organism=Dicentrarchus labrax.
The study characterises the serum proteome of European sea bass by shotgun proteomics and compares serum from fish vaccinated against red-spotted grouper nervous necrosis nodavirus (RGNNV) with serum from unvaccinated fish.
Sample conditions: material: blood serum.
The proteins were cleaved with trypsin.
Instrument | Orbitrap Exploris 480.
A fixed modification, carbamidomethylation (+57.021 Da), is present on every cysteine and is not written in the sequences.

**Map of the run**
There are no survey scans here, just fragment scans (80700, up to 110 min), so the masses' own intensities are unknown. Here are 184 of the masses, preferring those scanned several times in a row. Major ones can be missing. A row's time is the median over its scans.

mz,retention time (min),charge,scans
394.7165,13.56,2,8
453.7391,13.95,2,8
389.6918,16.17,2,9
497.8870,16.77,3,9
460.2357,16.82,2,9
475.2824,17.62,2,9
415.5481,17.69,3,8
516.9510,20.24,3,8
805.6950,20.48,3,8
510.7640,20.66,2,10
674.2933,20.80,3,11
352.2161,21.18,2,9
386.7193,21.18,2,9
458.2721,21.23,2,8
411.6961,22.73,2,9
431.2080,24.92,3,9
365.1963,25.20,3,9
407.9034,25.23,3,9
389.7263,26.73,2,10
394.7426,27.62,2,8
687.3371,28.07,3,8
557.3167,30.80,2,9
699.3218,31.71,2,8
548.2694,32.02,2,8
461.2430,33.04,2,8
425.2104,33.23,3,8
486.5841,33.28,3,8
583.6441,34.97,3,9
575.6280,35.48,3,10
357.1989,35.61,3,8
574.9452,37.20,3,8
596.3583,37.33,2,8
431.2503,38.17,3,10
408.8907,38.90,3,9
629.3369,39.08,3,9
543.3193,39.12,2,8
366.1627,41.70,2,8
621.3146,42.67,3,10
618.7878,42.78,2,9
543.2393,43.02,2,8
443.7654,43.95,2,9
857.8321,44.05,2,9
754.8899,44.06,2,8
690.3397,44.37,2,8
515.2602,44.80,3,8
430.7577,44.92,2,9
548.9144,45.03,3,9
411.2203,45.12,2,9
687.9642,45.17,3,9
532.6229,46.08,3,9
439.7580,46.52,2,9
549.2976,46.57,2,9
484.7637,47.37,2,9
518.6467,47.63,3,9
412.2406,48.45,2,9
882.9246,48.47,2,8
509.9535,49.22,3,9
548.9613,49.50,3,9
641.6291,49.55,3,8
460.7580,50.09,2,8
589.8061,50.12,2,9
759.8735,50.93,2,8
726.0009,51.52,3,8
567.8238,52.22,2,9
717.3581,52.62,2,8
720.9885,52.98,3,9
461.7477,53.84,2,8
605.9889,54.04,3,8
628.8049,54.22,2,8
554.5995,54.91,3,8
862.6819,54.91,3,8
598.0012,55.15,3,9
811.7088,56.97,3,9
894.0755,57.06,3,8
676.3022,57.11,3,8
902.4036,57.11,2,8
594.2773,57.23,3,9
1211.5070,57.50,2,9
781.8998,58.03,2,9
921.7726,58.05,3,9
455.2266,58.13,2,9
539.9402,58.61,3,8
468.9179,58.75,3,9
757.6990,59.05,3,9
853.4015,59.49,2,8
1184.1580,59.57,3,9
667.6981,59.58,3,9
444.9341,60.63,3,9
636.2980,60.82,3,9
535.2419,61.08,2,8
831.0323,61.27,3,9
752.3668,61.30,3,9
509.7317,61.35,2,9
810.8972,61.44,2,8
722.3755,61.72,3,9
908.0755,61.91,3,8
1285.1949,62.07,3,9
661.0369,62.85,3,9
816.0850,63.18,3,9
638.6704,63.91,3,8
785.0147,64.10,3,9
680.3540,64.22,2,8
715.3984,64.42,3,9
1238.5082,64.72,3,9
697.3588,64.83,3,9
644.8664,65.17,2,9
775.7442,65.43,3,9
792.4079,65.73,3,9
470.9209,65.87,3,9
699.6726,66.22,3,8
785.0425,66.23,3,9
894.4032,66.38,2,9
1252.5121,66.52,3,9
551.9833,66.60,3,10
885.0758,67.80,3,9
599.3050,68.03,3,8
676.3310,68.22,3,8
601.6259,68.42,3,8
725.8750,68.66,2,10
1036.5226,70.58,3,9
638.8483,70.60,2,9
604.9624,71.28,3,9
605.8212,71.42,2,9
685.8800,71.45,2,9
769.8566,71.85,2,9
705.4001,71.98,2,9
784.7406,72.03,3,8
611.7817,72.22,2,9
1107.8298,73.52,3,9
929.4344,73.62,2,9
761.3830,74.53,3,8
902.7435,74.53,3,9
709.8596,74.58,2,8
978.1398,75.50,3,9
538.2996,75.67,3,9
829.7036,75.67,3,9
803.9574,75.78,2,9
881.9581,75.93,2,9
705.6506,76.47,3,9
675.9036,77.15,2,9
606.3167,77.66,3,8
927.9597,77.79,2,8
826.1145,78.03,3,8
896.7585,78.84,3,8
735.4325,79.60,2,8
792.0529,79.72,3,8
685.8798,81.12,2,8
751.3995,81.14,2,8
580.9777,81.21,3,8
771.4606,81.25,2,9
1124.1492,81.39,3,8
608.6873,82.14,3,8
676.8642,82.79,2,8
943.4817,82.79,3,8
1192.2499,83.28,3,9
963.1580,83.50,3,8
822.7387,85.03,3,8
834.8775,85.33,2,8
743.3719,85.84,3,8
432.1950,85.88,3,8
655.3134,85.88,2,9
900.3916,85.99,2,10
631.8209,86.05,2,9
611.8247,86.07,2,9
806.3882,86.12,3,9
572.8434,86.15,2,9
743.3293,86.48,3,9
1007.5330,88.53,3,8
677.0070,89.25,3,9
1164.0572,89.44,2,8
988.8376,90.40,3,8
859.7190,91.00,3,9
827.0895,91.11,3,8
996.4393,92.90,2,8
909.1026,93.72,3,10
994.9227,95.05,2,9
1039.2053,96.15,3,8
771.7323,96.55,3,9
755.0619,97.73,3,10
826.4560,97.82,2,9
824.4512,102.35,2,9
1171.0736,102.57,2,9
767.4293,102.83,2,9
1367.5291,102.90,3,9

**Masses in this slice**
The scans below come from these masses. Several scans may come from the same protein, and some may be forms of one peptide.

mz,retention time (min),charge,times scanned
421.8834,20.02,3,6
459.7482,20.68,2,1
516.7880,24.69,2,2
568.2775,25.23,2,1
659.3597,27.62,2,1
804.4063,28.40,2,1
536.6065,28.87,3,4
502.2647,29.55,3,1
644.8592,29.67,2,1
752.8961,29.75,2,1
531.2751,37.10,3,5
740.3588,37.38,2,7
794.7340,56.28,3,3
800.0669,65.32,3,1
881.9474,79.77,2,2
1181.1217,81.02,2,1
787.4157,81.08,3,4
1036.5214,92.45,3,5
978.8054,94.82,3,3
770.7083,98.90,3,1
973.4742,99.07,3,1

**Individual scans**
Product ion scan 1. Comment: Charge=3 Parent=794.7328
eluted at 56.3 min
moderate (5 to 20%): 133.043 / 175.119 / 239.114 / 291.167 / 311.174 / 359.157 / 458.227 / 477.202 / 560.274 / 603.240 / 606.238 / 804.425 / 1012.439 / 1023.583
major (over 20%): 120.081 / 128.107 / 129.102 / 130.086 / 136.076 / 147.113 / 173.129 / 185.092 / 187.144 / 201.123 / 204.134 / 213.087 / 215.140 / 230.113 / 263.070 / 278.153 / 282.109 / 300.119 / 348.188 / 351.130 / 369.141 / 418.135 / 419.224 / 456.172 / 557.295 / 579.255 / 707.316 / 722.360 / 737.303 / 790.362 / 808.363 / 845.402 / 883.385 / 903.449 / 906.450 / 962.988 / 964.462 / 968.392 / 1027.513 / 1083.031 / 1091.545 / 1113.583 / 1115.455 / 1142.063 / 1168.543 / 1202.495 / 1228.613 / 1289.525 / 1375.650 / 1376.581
Assignments: 147.113 y1; 278.153 y2; 883.385 y7; 1012.439 y8; 906.450 y15²⁺; 962.988 y16²⁺; 1027.513 y17²⁺; 1091.545 y18²⁺; 1142.063 y19²⁺; 201.123 b2; 458.227 b4; 129.102 y1-H2O; 130.086 y1-NH3; 606.238 y5-NH3; 1083.031 y18-NH3²⁺; 311.174 b3-H2O; 173.129 a2; 359.157 int. TQE; 136.076 immonium Y
Call: VTQELSTVRDKLEPYTEDMK, 90%

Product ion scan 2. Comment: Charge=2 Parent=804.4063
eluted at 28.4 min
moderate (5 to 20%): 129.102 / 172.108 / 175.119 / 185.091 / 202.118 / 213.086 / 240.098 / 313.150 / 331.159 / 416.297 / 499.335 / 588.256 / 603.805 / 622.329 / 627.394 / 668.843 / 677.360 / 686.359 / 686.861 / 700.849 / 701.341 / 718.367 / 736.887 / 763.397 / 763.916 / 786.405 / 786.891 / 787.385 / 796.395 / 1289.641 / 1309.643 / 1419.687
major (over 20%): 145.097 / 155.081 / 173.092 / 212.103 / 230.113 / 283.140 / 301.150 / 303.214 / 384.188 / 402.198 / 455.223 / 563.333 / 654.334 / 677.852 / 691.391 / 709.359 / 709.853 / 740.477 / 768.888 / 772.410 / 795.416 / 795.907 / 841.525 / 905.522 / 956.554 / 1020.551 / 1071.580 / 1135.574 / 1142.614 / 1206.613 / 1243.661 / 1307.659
Assignments: 303.214 y2; 416.297 y3; 563.333 y4; 691.391 y5; 905.522 y7; 1020.551 y8; 1135.574 y9; 1206.613 y10; 603.805 y10²⁺; 1307.659 y11; 654.334 y11²⁺; 718.367 y12²⁺; 768.888 y13²⁺; 173.092 b2; 301.150 b3; 402.198 b4; 588.256 b6; 129.102 y1-H2O; 499.335 y4-CH4SO; 627.394 y5-CH4SO; 740.477 y6-CH4SO; 841.525 y7-CH4SO; 956.554 y8-CH4SO; 1071.580 y9-CH4SO; 1142.614 y10-CH4SO; 1243.661 y11-CH4SO; 1289.641 y11-H2O; 709.359 y12-H2O²⁺; 709.853 y12-NH3²⁺; 736.887 y13-CH4SO²⁺; 155.081 b2-H2O; 283.140 b3-H2O; 384.188 b4-H2O; 455.223 b5-H2O; 145.097 a2; 772.410 parent-CH4SO²⁺; 202.118 int. TQ-CO; 212.103 int. TQ-H2O; 230.113 int. TQ; 313.150 int. TQT-H2O; 331.159 int. TQT
Call: ATQTADDTLQM[Oxidation]IRK, 99%

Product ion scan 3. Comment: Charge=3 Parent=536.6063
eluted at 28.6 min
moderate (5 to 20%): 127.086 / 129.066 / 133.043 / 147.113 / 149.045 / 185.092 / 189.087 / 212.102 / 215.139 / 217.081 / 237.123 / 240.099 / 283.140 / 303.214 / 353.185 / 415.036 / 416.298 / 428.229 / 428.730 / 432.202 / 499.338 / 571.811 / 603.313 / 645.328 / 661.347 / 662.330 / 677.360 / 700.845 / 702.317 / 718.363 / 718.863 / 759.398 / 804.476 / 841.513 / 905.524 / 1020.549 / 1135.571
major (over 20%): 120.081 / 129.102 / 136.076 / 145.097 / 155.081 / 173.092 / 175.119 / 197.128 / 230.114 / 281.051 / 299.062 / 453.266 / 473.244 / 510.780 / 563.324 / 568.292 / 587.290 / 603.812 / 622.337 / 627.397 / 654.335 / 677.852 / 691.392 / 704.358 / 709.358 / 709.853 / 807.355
The same neutral mass as scan 2, at another charge and at about the same time. Recurring here: that scan's y3, y5, y7, y8, y9, y10²⁺, y11²⁺ and y12²⁺.
Assignments: 147.113 y1; 303.214 y2; 416.298 y3; 691.392 y5; 804.476 y6; 905.524 y7; 453.266 y7²⁺; 1020.549 y8; 510.780 y8²⁺; 1135.571 y9; 568.292 y9²⁺; 603.812 y10²⁺; 654.335 y11²⁺; 718.363 y12²⁺; 173.092 b2; 129.102 y1-H2O; 499.338 y4-CH4SO; 627.397 y5-CH4SO; 571.811 y10-CH4SO²⁺; 622.337 y11-CH4SO²⁺; 645.328 y11-H2O²⁺; 709.358 y12-H2O²⁺; 709.853 y12-NH3²⁺; 155.081 b2-H2O; 283.140 b3-H2O; 145.097 a2; 189.087 int. DT-CO; 197.128 int. TL-H2O; 212.102 int. TQ-H2O; 215.139 int. TL; 217.081 int. DT; 230.114 int. TQ; 718.863 y12²⁺ iso1
Call: ATQTADDTLQM[Oxidation]IRK, 99%

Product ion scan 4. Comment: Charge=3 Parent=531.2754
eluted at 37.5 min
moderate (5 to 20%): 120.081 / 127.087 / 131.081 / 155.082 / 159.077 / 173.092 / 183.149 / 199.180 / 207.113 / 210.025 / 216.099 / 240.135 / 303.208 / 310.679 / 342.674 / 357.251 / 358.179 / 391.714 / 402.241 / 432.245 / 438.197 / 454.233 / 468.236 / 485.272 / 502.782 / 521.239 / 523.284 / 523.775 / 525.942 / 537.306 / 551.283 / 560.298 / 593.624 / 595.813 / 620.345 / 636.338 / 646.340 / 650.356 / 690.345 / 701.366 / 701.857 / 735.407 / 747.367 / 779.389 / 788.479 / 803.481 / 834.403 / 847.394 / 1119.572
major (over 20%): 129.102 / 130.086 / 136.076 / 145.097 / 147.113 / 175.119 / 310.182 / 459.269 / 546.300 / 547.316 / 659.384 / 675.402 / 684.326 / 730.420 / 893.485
Relative to scan 3, the neutral mass is about 15.99 Da lighter. Recurring here: scan 3's b2, y1 and y2. Moved by the same mass, divided by the ion's charge: that scan's y5 to 675.402, y6 to 788.479, y8²⁺ to 502.782, y9 to 1119.572, y9²⁺ to 560.298.
Assignments: 147.113 y1; 303.208 y2; 675.402 y5; 788.479 y6; 502.782 y8²⁺; 1119.572 y9; 560.298 y9²⁺; 595.813 y10²⁺; 646.340 y11²⁺; 173.092 b2; 129.102 y1-H2O; 130.086 y1-NH3; 551.283 y9-H2O²⁺; 701.366 y12-H2O²⁺; 701.857 y12-NH3²⁺; 155.082 b2-H2O; 145.097 a2
Call: ATQTADDTLQMIRK, 99%

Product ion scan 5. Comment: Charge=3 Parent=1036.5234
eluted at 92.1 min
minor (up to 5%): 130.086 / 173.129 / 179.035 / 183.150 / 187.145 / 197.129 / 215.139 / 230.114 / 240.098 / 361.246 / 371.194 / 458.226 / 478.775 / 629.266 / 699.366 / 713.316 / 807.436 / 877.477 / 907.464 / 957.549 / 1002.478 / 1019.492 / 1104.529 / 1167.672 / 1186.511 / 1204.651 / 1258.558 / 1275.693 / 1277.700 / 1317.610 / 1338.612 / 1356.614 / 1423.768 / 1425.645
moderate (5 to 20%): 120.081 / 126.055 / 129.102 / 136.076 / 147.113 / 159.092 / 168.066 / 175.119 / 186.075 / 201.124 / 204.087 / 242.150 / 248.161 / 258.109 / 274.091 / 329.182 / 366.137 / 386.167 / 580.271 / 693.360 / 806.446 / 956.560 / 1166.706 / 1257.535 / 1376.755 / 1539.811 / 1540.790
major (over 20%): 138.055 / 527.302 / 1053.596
Assignments: 147.113 y1; 248.161 y2; 361.246 y3; 478.775 y9²⁺; 1053.596 y10; 527.302 y10²⁺; 1423.768 y13; 215.139 b2; 1257.535 b12; 1356.614 b13; 129.102 y1-H2O; 130.086 y1-NH3; 1277.700 y12-NH3; 197.129 b2-H2O; 187.145 a2; 173.129 int. SL-CO; 201.124 int. SL; 230.114 int. QE-CO; 240.098 int. QE-H2O; 242.150 int. LQ; 258.109 int. QE; 329.182 int. SLQ; 371.194 int. LQE; 386.167 int. QEQ; 458.226 int. SLQE; 580.271 int. PPAAQD; 136.076 immonium Y
Call: LTESADM[Oxidation]ASTYAVSLQEQLPPAAQDLITK, 90%

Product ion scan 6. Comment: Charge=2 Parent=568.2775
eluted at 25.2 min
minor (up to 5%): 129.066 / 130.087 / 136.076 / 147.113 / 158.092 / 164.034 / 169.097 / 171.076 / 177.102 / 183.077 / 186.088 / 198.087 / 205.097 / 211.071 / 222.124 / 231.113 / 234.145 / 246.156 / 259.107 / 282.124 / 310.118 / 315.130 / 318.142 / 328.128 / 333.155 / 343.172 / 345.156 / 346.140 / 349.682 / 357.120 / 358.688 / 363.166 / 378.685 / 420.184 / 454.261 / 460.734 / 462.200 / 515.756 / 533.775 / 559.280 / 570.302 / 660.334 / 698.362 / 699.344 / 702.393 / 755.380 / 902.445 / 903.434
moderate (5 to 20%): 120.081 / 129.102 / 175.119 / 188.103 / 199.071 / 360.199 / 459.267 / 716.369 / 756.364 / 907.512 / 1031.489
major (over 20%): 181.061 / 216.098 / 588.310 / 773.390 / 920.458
Assignments: 175.119 y1; 246.156 y2; 360.199 y3; 459.267 y4; 588.310 y5; 716.369 y6; 358.688 y6²⁺; 773.390 y7; 920.458 y8; 460.734 y8²⁺; 216.098 b2; 363.166 b3; 420.184 b4; 158.092 y1-NH3; 343.172 y3-NH3; 570.302 y5-H2O; 698.362 y6-H2O; 699.344 y6-NH3; 349.682 y6-H2O²⁺; 755.380 y7-H2O; 756.364 y7-NH3; 378.685 y7-NH3²⁺; 902.445 y8-H2O; 903.434 y8-NH3; 1031.489 y9-NH3; 515.756 y9-H2O²⁺; 198.087 b2-H2O; 199.071 b2-NH3; 345.156 b3-H2O; 346.140 b3-NH3; 188.103 a2; 177.102 int. FG-CO; 186.088 int. GQ; 205.097 int. FG; 315.130 int. GQE; 333.155 int. QFG; 462.200 int. FGQE; 120.081 immonium F
Call: SQFGQEVNAR, 99%

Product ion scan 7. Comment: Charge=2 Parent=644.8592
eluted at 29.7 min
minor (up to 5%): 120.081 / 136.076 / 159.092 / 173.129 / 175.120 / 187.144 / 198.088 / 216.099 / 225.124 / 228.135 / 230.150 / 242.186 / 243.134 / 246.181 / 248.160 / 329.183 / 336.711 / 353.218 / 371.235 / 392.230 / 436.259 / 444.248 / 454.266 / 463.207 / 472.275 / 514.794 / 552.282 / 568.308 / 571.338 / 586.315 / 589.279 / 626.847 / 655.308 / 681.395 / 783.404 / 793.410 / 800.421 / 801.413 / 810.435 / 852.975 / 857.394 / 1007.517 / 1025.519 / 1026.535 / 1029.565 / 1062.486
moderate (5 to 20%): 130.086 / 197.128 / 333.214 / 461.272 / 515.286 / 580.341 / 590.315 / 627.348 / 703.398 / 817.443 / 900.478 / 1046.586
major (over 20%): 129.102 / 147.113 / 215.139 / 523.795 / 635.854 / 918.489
Assignments: 147.113 y1; 246.181 y2; 333.214 y3; 461.272 y4; 590.315 y5; 703.398 y6; 817.443 y7; 918.489 y8; 1046.586 y9; 523.795 y9²⁺; 580.341 y10²⁺; 243.134 b2; 472.275 b4; 586.315 b5; 129.102 y1-H2O; 130.086 y1-NH3; 444.248 y4-NH3; 800.421 y7-NH3; 900.478 y8-H2O; 1029.565 y9-NH3; 514.794 y9-H2O²⁺; 515.286 y9-NH3²⁺; 571.338 y10-H2O²⁺; 225.124 b2-H2O; 353.218 b3-H2O; 454.266 b4-H2O; 568.308 b5-H2O; 681.395 b6-H2O; 810.435 b7-H2O; 1025.519 b9-H2O; 215.139 a2; 635.854 parent-H2O²⁺; 198.088 int. TN-H2O; 216.099 int. TN; 228.135 int. NL; 230.150 int. KT; 242.186 int. LK; 329.183 int. TNL
Call: ELKTNLEQSVK, 99%

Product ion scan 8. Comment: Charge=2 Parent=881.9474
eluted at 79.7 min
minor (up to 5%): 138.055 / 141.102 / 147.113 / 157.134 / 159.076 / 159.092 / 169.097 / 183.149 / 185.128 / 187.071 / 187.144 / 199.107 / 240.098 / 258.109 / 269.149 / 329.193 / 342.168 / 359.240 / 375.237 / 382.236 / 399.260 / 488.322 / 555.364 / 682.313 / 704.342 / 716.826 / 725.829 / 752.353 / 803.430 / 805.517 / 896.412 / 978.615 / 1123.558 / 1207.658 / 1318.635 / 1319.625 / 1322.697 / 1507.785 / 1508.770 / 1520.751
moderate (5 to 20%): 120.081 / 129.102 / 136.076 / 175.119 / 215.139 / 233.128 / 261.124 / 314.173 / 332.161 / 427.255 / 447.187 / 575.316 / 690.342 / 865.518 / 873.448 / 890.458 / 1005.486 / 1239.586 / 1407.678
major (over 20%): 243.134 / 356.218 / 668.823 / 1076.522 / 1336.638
Assignments: 175.119 y1; 359.240 y3; 575.316 y5; 690.342 y6; 803.430 y7; 890.458 y8; 1005.486 y9; 1076.522 y10; 1239.586 y11; 1336.638 y12; 668.823 y12²⁺; 1407.678 y13; 704.342 y13²⁺; 1520.751 y14; 243.134 b2; 356.218 b3; 427.255 b4; 1318.635 y12-H2O; 215.139 a2; 399.260 a4; 141.102 int. AP-CO; 157.134 int. LA-CO; 159.076 int. AD-CO; 169.097 int. AP; 185.128 int. LA; 187.071 int. AD; 233.128 int. PY-CO; 261.124 int. PY; 314.173 int. ELA; 332.161 int. APY; 447.187 int. PYAD; 136.076 immonium Y
Call: LELAPYADSLDSEALR, 99%

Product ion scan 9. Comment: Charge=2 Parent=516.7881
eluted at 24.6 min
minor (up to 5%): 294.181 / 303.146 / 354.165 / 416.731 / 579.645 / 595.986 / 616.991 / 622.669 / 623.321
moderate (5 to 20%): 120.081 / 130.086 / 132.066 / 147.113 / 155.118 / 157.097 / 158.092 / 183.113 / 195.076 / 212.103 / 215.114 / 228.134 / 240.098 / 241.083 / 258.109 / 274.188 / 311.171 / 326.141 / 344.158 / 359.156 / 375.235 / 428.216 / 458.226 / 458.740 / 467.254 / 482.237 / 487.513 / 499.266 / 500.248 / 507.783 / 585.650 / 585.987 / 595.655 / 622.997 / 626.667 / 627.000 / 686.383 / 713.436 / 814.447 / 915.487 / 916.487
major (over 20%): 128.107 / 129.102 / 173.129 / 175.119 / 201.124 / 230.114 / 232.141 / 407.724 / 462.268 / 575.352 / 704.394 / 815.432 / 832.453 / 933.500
Compared with scan 1, this peptide measures about 1349.61 Da lighter. The peaks in common include that scan's b2 and b4. Moved by the same mass, divided by the ion's charge: scan 1's y18²⁺ to 416.731 (y7²⁺ here), y19²⁺ to 467.254 (y8²⁺ here).
Assignments: 175.119 y1; 274.188 y2; 375.235 y3; 462.268 y4; 575.352 y5; 704.394 y6; 832.453 y7; 416.731 y7²⁺; 933.500 y8; 467.254 y8²⁺; 201.124 b2; 458.226 b4; 158.092 y1-NH3; 686.383 y6-H2O; 814.447 y7-H2O; 815.432 y7-NH3; 407.724 y7-H2O²⁺; 915.487 y8-H2O; 458.740 y8-NH3²⁺; 183.113 b2-H2O; 311.171 b3-H2O; 173.129 a2; 507.783 parent-H2O²⁺; 212.103 int. TQ-H2O; 230.114 int. TQ; 240.098 int. QE-H2O; 258.109 int. QE; 359.156 int. TQE; 916.487 y8-H2O iso1
Call: VTQELSTVR, 99%

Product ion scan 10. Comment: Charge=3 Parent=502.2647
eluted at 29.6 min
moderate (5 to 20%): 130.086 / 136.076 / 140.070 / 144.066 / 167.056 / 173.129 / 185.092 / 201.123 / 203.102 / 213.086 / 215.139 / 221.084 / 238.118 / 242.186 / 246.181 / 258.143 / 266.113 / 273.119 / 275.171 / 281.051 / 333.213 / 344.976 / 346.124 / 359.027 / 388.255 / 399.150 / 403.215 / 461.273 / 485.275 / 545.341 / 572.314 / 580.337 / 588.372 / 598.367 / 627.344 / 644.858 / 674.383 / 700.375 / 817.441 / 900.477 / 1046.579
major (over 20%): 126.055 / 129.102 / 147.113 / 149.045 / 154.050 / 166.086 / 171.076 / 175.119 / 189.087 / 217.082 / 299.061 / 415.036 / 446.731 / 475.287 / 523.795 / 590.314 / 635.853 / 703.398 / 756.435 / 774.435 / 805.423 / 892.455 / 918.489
Compared with scan 7, this peptide measures about 216.07 Da heavier. Shared peaks include scan 7's y4, y5, y6, y7, y8, y9, y9²⁺ and y10²⁺.
Assignments: 147.113 y1; 246.181 y2; 333.213 y3; 461.273 y4; 590.314 y5; 703.398 y6; 817.441 y7; 918.489 y8; 1046.579 y9; 523.795 y9²⁺; 580.337 y10²⁺; 644.858 y11²⁺; 217.082 b2; 346.124 b3; 129.102 y1-H2O; 130.086 y1-NH3; 900.477 y8-H2O; 635.853 y11-H2O²⁺; 700.375 y12-H2O²⁺; 189.087 a2
Call: SEELKTNLEQSVK, 99%
Apparently also in the isolation window: ETADLSLQK, 2+, precursor 502.77. Ions: 275.171 y2; 388.255 y3; 475.287 y4; 588.372 y5; 774.435 y7

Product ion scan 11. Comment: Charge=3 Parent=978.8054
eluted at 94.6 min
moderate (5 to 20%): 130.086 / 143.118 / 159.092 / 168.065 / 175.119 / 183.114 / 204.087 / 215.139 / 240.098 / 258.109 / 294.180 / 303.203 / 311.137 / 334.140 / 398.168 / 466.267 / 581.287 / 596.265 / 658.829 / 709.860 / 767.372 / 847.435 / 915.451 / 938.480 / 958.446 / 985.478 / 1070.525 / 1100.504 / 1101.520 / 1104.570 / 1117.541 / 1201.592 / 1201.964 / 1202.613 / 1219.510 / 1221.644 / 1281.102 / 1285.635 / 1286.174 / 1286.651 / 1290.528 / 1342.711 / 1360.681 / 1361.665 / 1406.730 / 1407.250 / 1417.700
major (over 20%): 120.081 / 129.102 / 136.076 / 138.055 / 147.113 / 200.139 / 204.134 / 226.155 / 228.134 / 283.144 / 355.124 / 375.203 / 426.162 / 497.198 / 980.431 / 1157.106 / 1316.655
Assignments: 147.113 y1; 204.134 y2; 303.203 y3; 466.267 y4; 581.287 y5; 767.372 y6; 985.478 y8; 1100.504 y9; 1070.525 y18²⁺; 228.134 b2; 375.203 b3; 129.102 y1-H2O; 130.086 y1-NH3; 200.139 a2; 258.109 int. ADA; 334.140 int. DAF; 120.081 immonium F; 136.076 immonium Y; 159.092 immonium W
Call: NLFYADAPKPQLEVM[Oxidation]TDAFWDYVGK, 85%

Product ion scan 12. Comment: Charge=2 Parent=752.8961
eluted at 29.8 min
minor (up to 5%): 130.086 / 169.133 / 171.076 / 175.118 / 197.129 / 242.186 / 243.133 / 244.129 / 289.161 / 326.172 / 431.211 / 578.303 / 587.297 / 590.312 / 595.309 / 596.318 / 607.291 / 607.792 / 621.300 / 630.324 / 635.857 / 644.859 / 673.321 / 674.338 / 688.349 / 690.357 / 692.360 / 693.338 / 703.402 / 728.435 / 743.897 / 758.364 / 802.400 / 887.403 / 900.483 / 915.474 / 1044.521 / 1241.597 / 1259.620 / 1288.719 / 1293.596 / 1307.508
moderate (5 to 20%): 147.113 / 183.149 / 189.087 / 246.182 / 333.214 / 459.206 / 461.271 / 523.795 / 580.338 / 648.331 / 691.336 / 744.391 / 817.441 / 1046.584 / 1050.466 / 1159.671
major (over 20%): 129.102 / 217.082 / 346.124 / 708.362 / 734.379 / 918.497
Same neutral mass as scan 10, in a different charge state and at about the same time. Shared peaks include scan 10's y5, y6, y7, y8, y9, y9²⁺, y10²⁺ and y11²⁺.
Assignments: 147.113 y1; 246.182 y2; 333.214 y3; 461.271 y4; 590.312 y5; 703.402 y6; 817.441 y7; 918.497 y8; 1046.584 y9; 523.795 y9²⁺; 1159.671 y10; 580.338 y10²⁺; 1288.719 y11; 644.859 y11²⁺; 217.082 b2; 346.124 b3; 459.206 b4; 587.297 b5; 688.349 b6; 802.400 b7; 915.474 b8; 1044.521 b9; 1259.620 b11; 129.102 y1-H2O; 130.086 y1-NH3; 900.483 y8-H2O; 635.857 y11-H2O²⁺; 1241.597 b11-H2O; 621.300 b11-H2O²⁺; 189.087 a2; 431.211 a4; 743.897 parent-H2O²⁺; 744.391 parent-NH3²⁺; 242.186 int. LK; 243.133 int. EL
Call: SEELKTNLEQSVK, 99%

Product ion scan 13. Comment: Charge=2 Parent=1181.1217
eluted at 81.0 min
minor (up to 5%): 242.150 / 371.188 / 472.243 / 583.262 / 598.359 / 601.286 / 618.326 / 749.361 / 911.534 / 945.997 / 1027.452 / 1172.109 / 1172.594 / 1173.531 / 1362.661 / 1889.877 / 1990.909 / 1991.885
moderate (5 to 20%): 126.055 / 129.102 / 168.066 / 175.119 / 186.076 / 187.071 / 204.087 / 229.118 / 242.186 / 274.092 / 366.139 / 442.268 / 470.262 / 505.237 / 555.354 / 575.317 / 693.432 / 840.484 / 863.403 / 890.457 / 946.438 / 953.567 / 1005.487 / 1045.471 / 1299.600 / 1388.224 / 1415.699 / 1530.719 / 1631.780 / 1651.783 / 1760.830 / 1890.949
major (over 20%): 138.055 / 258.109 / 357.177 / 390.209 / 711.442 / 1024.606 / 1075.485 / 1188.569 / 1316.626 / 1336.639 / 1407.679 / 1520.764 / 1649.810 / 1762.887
Assignments: 175.119 y1; 575.317 y5; 890.457 y8; 1005.487 y9; 1336.639 y12; 1407.679 y13; 1520.764 y14; 1649.810 y15; 1762.887 y16; 945.997 y17²⁺; 229.118 b2; 357.177 b3; 470.262 b4; 598.359 b5; 711.442 b6; 840.484 b7; 953.567 b8; 1024.606 b9; 1631.780 y15-H2O; 693.432 b6-H2O; 442.268 a4; 1172.109 parent-NH3²⁺; 187.071 int. AD; 242.150 int. QL; 242.186 int. LK; 258.109 int. EQ
Call: VEQLKLELAPYADSLDSEALR selected as M+1, 99%

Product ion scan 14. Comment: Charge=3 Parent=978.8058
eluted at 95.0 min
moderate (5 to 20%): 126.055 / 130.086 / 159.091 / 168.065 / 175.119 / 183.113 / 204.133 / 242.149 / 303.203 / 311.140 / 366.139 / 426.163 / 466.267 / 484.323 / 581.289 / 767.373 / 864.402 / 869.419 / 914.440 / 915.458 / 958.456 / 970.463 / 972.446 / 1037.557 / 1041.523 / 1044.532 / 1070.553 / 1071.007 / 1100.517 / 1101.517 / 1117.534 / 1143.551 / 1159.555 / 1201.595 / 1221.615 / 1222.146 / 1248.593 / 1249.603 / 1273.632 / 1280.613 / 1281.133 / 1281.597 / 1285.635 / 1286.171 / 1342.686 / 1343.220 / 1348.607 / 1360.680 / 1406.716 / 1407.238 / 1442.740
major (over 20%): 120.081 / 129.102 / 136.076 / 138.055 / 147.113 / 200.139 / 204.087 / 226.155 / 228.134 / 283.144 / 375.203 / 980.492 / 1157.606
The same precursor as scan 11 and at about the same time. The peaks in common include scan 11's b3, y1, y2, y3, y4, y5, y6 and y9.
Assignments: 147.113 y1; 204.133 y2; 303.203 y3; 466.267 y4; 581.289 y5; 767.373 y6; 914.440 y7; 1100.517 y9; 1280.613 y22²⁺; 228.134 b2; 375.203 b3; 129.102 y1-H2O; 130.086 y1-NH3; 200.139 a2; 120.081 immonium F; 136.076 immonium Y; 159.091 immonium W; 1101.517 y9 iso1
Call: NLFYADAPKPQLEVM[Oxidation]TDAFWDYVGK, 90%

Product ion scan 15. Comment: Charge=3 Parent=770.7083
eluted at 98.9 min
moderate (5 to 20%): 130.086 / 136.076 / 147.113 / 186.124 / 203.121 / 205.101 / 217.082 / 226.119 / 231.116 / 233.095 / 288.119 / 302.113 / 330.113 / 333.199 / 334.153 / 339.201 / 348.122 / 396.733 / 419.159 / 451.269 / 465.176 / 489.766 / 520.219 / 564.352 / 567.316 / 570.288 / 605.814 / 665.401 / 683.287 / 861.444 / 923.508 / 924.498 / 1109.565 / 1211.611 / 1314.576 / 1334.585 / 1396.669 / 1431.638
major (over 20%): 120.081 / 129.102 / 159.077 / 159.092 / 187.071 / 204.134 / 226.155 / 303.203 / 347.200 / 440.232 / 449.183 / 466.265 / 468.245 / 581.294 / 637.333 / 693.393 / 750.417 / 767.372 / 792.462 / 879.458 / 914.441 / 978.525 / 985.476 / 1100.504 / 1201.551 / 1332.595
Compared with scan 11, the neutral mass is about 624.29 Da lighter. Recurring here: scan 11's y1, y2, y3, y4, y5, y6, y8 and y9.
Assignments: 147.113 y1; 204.134 y2; 303.203 y3; 466.265 y4; 581.294 y5; 767.372 y6; 914.441 y7; 985.476 y8; 1100.504 y9; 1201.551 y10; 1332.595 y11; 187.071 b2; 637.333 b6; 750.417 b7; 879.458 b8; 440.232 b8²⁺; 978.525 b9; 489.766 b9²⁺; 1109.565 b10; 605.814 b11²⁺; 1396.669 b13; 129.102 y1-H2O; 130.086 y1-NH3; 186.124 y2-H2O; 1314.576 y11-H2O; 861.444 b8-H2O; 159.077 a2; 203.121 int. VM-CO; 205.101 int. MT-CO; 217.082 int. TD; 226.119 int. PQ; 226.155 int. PK; 231.116 int. VM; 233.095 int. MT; 288.119 int. TDA; 302.113 int. WD; 330.113 int. MTD-H2O; 334.153 int. FW; 339.201 int. PQL; 348.122 int. MTD; 419.159 int. MTDA; 449.183 int. FWD; 451.269 int. PKPQ; 465.176 int. WDY; 468.245 int. PQLE; 520.219 int. DAFW; 564.352 int. PKPQL; 567.316 int. PQLEV; 693.393 int. PKPQLE; 120.081 immonium F; 136.076 immonium Y; 159.092 immonium W
Call: DAPKPQLEVMTDAFWDYVGK, 99%

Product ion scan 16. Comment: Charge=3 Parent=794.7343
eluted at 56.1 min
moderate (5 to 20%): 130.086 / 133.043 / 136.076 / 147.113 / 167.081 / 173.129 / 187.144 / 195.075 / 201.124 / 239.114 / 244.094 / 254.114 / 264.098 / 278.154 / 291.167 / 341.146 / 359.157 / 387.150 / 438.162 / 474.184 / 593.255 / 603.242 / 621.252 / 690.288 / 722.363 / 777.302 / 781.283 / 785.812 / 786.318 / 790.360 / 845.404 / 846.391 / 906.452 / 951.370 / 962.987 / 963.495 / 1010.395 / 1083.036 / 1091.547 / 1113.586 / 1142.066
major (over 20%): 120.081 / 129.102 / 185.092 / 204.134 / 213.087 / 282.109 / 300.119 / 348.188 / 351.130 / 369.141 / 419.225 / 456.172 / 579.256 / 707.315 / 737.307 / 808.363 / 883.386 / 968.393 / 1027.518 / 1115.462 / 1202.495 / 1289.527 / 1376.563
The same precursor as scan 1 and at about the same time. Shared peaks include scan 1's y1, y2, y7, y15²⁺, y16²⁺, y17²⁺, y18²⁺ and y19²⁺.
Assignments: 147.113 y1; 278.154 y2; 883.386 y7; 906.452 y15²⁺; 962.987 y16²⁺; 1027.518 y17²⁺; 1091.547 y18²⁺; 1142.066 y19²⁺; 201.124 b2; 129.102 y1-H2O; 130.086 y1-NH3; 1083.036 y18-NH3²⁺; 173.129 a2; 136.076 immonium Y; 963.495 y16²⁺ iso1
Call: VTQELSTVRDKLEPYTEDMK, 90%

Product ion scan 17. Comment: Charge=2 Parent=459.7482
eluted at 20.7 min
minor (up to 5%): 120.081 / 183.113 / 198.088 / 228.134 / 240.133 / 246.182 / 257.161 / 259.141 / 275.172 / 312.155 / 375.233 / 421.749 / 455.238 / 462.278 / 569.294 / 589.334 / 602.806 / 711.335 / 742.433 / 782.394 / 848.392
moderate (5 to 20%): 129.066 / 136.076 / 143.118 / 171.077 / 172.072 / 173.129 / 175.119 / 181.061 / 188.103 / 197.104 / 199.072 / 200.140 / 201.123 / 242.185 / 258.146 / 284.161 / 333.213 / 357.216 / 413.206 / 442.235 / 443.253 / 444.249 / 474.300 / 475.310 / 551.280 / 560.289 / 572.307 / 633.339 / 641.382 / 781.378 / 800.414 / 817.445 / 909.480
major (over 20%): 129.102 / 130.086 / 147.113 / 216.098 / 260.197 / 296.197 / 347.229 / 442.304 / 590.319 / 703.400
Compared with scan 7, this peptide measures about 370.22 Da lighter. Shared peaks include that scan's y1, y2, y3, y5, y6 and y7. Moved by the same mass: scan 7's b5 to 216.098 (b2 here).
Assignments: 147.113 y1; 246.182 y2; 333.213 y3; 590.319 y5; 703.400 y6; 817.445 y7; 216.098 b2; 129.102 y1-H2O; 130.086 y1-NH3; 444.249 y4-NH3; 572.307 y5-H2O; 800.414 y7-NH3; 198.088 b2-H2O; 199.072 b2-NH3; 312.155 b3-NH3; 188.103 a2
Call: TNLEQSVK, 99%

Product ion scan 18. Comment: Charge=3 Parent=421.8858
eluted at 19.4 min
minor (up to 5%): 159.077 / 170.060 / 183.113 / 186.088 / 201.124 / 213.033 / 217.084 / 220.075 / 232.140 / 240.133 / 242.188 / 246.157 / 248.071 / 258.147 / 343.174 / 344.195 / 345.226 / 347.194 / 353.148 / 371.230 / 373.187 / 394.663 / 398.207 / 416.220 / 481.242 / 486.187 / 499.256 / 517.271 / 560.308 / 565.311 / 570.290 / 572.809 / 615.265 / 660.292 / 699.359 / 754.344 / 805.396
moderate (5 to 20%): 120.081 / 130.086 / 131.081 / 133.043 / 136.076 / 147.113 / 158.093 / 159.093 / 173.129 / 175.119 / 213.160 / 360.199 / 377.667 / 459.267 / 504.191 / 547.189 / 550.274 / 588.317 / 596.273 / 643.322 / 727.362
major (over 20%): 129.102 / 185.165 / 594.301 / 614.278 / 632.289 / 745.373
Against scan 6, the neutral mass is about 128.10 Da heavier. Shared peaks include that scan's y1, y2, y3, y4 and y5. Moved by the same mass: scan 6's b2 to 344.195 (b3 here).
Assignments: 175.119 y1; 246.157 y2; 360.199 y3; 459.267 y4; 588.317 y5; 344.195 b3; 805.396 b7; 158.093 y1-NH3; 343.174 y3-NH3; 570.290 y5-H2O; 699.359 y6-NH3; 416.220 parent-NH3³⁺; 120.081 immonium F
Call: KSQFGQEVNAR, 90%

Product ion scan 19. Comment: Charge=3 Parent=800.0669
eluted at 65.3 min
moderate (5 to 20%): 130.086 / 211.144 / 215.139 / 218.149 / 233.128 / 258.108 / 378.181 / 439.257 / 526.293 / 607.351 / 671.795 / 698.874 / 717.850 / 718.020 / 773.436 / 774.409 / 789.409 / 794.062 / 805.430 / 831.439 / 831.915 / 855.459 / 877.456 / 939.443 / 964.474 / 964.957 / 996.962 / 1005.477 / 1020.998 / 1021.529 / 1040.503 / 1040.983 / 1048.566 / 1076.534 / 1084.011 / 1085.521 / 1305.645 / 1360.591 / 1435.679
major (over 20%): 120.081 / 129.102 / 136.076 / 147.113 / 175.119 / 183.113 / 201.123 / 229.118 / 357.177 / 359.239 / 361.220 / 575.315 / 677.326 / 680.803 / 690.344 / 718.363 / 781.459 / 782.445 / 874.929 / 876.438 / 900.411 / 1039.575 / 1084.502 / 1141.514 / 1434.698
Assignments: 175.119 y1; 359.239 y3; 575.315 y5; 690.344 y6; 1005.477 y9; 1076.534 y10; 964.957 y17²⁺; 1021.529 y18²⁺; 1085.521 y19²⁺; 229.118 b2; 357.177 b3; 1305.645 b11-NH3; 201.123 a2; 794.062 parent-H2O³⁺; 136.076 immonium Y
Call: VEQLKLELAPYADSLDSEALR with a calcium ion in place of two protons (+37.947 Da) (unlocalised), 40%

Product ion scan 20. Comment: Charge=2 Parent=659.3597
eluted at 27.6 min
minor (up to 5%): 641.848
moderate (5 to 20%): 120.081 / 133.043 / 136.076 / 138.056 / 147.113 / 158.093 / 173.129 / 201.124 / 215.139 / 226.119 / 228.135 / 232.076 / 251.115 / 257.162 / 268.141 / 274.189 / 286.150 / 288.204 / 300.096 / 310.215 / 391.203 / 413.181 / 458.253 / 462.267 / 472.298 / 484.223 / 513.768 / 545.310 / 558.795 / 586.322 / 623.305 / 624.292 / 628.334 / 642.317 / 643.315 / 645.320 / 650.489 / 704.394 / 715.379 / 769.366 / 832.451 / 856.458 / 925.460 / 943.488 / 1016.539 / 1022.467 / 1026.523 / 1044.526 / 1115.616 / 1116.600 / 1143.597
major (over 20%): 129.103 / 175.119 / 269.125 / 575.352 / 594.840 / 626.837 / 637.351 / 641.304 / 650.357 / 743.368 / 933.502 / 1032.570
Against scan 9, this peptide measures about 285.14 Da heavier. Recurring here: scan 9's y1, y2, y4, y5, y6, y7 and y8. Moved by the same mass: that scan's b4 to 743.368 (b6 here).
Assignments: 175.119 y1; 274.189 y2; 462.267 y4; 575.352 y5; 704.394 y6; 832.451 y7; 933.502 y8; 1032.570 y9; 594.840 y10²⁺; 286.150 b2; 743.368 b6; 856.458 b7; 943.488 b8; 1044.526 b9; 1143.597 b10; 158.093 y1-NH3; 257.162 y2-NH3; 458.253 y8-H2O²⁺; 586.322 y10-NH3²⁺; 268.141 b2-H2O; 269.125 b2-NH3; 1026.523 b9-H2O; 513.768 b9-H2O²⁺; 715.379 a6; 1016.539 a9; 650.357 parent-H2O²⁺; 173.129 int. VT-CO; 201.124 int. VT
Call: ERVTQELSTVR, 99%

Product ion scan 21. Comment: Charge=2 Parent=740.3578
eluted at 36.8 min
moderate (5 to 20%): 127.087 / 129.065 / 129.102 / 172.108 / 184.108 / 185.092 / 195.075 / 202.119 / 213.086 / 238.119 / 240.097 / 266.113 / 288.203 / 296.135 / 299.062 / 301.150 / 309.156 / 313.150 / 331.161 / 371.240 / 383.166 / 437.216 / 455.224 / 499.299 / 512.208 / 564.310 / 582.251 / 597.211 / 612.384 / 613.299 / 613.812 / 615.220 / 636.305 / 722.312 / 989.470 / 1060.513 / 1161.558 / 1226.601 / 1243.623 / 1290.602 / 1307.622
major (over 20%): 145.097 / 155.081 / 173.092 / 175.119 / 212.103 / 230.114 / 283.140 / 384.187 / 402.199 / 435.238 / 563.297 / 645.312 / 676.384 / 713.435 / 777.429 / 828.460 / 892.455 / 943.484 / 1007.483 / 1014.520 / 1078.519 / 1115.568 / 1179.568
Relative to scan 3, this peptide measures about 128.10 Da lighter. Recurring here: that scan's b2. Moved by the same mass: that scan's y2 to 175.119 (y1 here), y3 to 288.203 (y2 here), y5 to 563.297 (y4 here), y6 to 676.384 (y5 here), y7 to 777.429 (y6 here).
Assignments: 175.119 y1; 288.203 y2; 435.238 y3; 563.297 y4; 676.384 y5; 777.429 y6; 892.455 y7; 1007.483 y8; 1078.519 y9; 1179.568 y10; 1307.622 y11; 173.092 b2; 301.150 b3; 402.199 b4; 371.240 y3-CH4SO; 499.299 y4-CH4SO; 612.384 y5-CH4SO; 713.435 y6-CH4SO; 828.460 y7-CH4SO; 943.484 y8-CH4SO; 989.470 y8-H2O; 1014.520 y9-CH4SO; 1060.513 y9-H2O; 1115.568 y10-CH4SO; 1161.558 y10-H2O; 1243.623 y11-CH4SO; 1290.602 y11-NH3; 645.312 y11-H2O²⁺; 155.081 b2-H2O; 283.140 b3-H2O; 384.187 b4-H2O; 455.224 b5-H2O; 145.097 a2; 202.119 int. TQ-CO; 212.103 int. TQ-H2O; 230.114 int. TQ; 313.150 int. TQT-H2O; 331.161 int. TQT
Call: ATQTADDTLQM[Oxidation]IR, 99%

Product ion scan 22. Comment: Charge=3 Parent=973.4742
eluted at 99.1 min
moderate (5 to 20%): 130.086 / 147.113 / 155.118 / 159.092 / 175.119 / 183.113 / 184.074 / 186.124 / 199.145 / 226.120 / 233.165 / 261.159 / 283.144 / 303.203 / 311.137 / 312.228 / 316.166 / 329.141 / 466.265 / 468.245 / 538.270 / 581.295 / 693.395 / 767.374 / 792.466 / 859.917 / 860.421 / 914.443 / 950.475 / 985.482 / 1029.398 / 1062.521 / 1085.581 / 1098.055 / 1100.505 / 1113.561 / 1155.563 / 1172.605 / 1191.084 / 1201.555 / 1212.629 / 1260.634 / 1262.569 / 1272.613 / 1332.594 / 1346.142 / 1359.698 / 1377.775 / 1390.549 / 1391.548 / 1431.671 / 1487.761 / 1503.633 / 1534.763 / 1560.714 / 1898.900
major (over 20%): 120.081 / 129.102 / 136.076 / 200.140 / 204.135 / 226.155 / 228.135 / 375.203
Relative to scan 11, the neutral mass is about 15.99 Da lighter. Shared peaks include that scan's y1, y2, y3, y4, y5, y6, y8 and y9. Shifted by that mass, divided by the ion's charge: that scan's y18²⁺ to 1062.521.
Assignments: 147.113 y1; 204.135 y2; 303.203 y3; 466.265 y4; 581.295 y5; 767.374 y6; 914.443 y7; 985.482 y8; 1100.505 y9; 1201.555 y10; 1332.594 y11; 1431.671 y12; 1560.714 y13; 1898.900 y16; 1062.521 y18²⁺; 1098.055 y19²⁺; 1155.563 y20²⁺; 1191.084 y21²⁺; 1272.613 y22²⁺; 1346.142 y23²⁺; 228.135 b2; 375.203 b3; 538.270 b4; 1487.761 b13; 129.102 y1-H2O; 130.086 y1-NH3; 186.124 y2-H2O; 200.140 a2; 226.120 int. PQ; 226.155 int. PK; 233.165 int. LF-CO; 261.159 int. LF; 283.144 int. FY-CO; 311.137 int. FY; 468.245 int. PQLE; 693.395 int. PKPQLE; 120.081 immonium F; 136.076 immonium Y; 159.092 immonium W
Call: NLFYADAPKPQLEVMTDAFWDYVGK, 99%

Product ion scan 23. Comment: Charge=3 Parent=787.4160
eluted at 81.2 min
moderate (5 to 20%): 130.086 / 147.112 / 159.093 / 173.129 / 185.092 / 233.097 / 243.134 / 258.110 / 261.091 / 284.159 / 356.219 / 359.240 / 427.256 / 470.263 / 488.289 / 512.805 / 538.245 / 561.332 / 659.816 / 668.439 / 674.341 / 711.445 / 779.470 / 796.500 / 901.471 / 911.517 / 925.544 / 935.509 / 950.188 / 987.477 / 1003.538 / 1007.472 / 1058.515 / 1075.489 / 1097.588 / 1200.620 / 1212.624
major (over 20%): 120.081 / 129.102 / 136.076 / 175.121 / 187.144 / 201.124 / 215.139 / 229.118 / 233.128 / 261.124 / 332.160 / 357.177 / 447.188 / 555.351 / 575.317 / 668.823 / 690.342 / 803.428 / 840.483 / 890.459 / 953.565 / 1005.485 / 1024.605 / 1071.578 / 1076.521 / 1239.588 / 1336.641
Compared with scan 8, this peptide measures about 597.35 Da heavier. Recurring here: that scan's y6, y7, y8, y9, y10, y11, y12 and y12²⁺. Shifted by that mass: that scan's b2 to 840.483 (b7 here), b3 to 953.565 (b8 here), b4 to 1024.605 (b9 here).
Assignments: 175.121 y1; 359.240 y3; 488.289 y4; 575.317 y5; 690.342 y6; 803.428 y7; 890.459 y8; 1005.485 y9; 1076.521 y10; 1239.588 y11; 1336.641 y12; 668.823 y12²⁺; 229.118 b2; 357.177 b3; 470.263 b4; 711.445 b6; 840.483 b7; 953.565 b8; 1024.605 b9; 512.805 b9²⁺; 561.332 b10²⁺; 987.477 y9-H2O; 1058.515 y10-H2O; 659.816 y12-H2O²⁺; 201.124 a2; 215.139 int. LE-CO; 233.128 int. PY-CO; 243.134 int. LE; 258.110 int. EQ; 261.124 int. PY; 332.160 int. APY; 356.219 int. LEL; 427.256 int. LELA; 447.188 int. PYAD; 136.076 immonium Y
Call: VEQLKLELAPYADSLDSEALR, 99%

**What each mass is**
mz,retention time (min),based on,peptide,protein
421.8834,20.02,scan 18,KSQFGQEVNAR,a variant or close relative of Apolipoprotein A-IV (A0A8C4DD04)
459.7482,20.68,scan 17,TNLEQSVK,a variant or close relative of Apolipoprotein A-IV (A0A8C4DD04)
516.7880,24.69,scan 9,VTQELSTVR,a variant or close relative of Apolipoprotein A-IV (A0A8C4DD04)
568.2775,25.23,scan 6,SQFGQEVNAR,a variant or close relative of Apolipoprotein A-IV (A0A8C4DD04)
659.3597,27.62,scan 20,ERVTQELSTVR,a variant or close relative of Apolipoprotein A-IV (A0A8C4DD04)
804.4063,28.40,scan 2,ATQTADDTLQM[Oxidation]IRK,Apolipoprotein A-IV (A0A8C4DD04)
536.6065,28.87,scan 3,ATQTADDTLQM[Oxidation]IRK,Apolipoprotein A-IV (A0A8C4DD04)
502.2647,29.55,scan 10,SEELKTNLEQSVK,a variant or close relative of Apolipoprotein A-IV (A0A8C4DD04)
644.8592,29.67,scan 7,ELKTNLEQSVK,a variant or close relative of Apolipoprotein A-IV (A0A8C4DD04)
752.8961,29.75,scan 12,SEELKTNLEQSVK,a variant or close relative of Apolipoprotein A-IV (A0A8C4DD04)
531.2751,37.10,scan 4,ATQTADDTLQMIRK,Apolipoprotein A-IV (A0A8C4DD04)
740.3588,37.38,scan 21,ATQTADDTLQM[Oxidation]IR,Apolipoprotein A-IV (A0A8C4DD04)
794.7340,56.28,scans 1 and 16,VTQELSTVRDKLEPYTEDMK,a variant or close relative of Apolipoprotein A-IV (A0A8C4DD04)
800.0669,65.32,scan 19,VEQLKLELAPYADSLDSEALR with a calcium ion in place of two protons (+37.947 Da) (unlocalised) (only a guess),"a variant or close relative of Apolipoprotein A-IV (A0A8C4DD04), if the peptide is right"
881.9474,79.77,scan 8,LELAPYADSLDSEALR,a variant or close relative of Apolipoprotein A-IV (A0A8C4DD04)
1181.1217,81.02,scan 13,VEQLKLELAPYADSLDSEALR selected as M+1,a variant or close relative of Apolipoprotein A-IV (A0A8C4DD04)
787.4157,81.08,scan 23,VEQLKLELAPYADSLDSEALR,a variant or close relative of Apolipoprotein A-IV (A0A8C4DD04)
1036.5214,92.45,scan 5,LTESADM[Oxidation]ASTYAVSLQEQLPPAAQDLITK,a variant or close relative of Apolipoprotein A-IV (A0A8C4DD04)
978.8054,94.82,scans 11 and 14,NLFYADAPKPQLEVM[Oxidation]TDAFWDYVGK,Apolipoprotein A-IV (A0A8C4DD04)
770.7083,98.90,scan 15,DAPKPQLEVMTDAFWDYVGK,Apolipoprotein A-IV (A0A8C4DD04)
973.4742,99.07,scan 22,NLFYADAPKPQLEVMTDAFWDYVGK,Apolipoprotein A-IV (A0A8C4DD04)

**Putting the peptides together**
- Scans 1, 2, 3, 4, 5, 6, 7, 8, 9, 10, 11, 12, 13, 14, 15, 16, 17, 18, 20, 21, 22 and 23: 15 peptides of Apolipoprotein A-IV (A0A8C4DD04) or of its close relatives. Scan 19 may belong here too.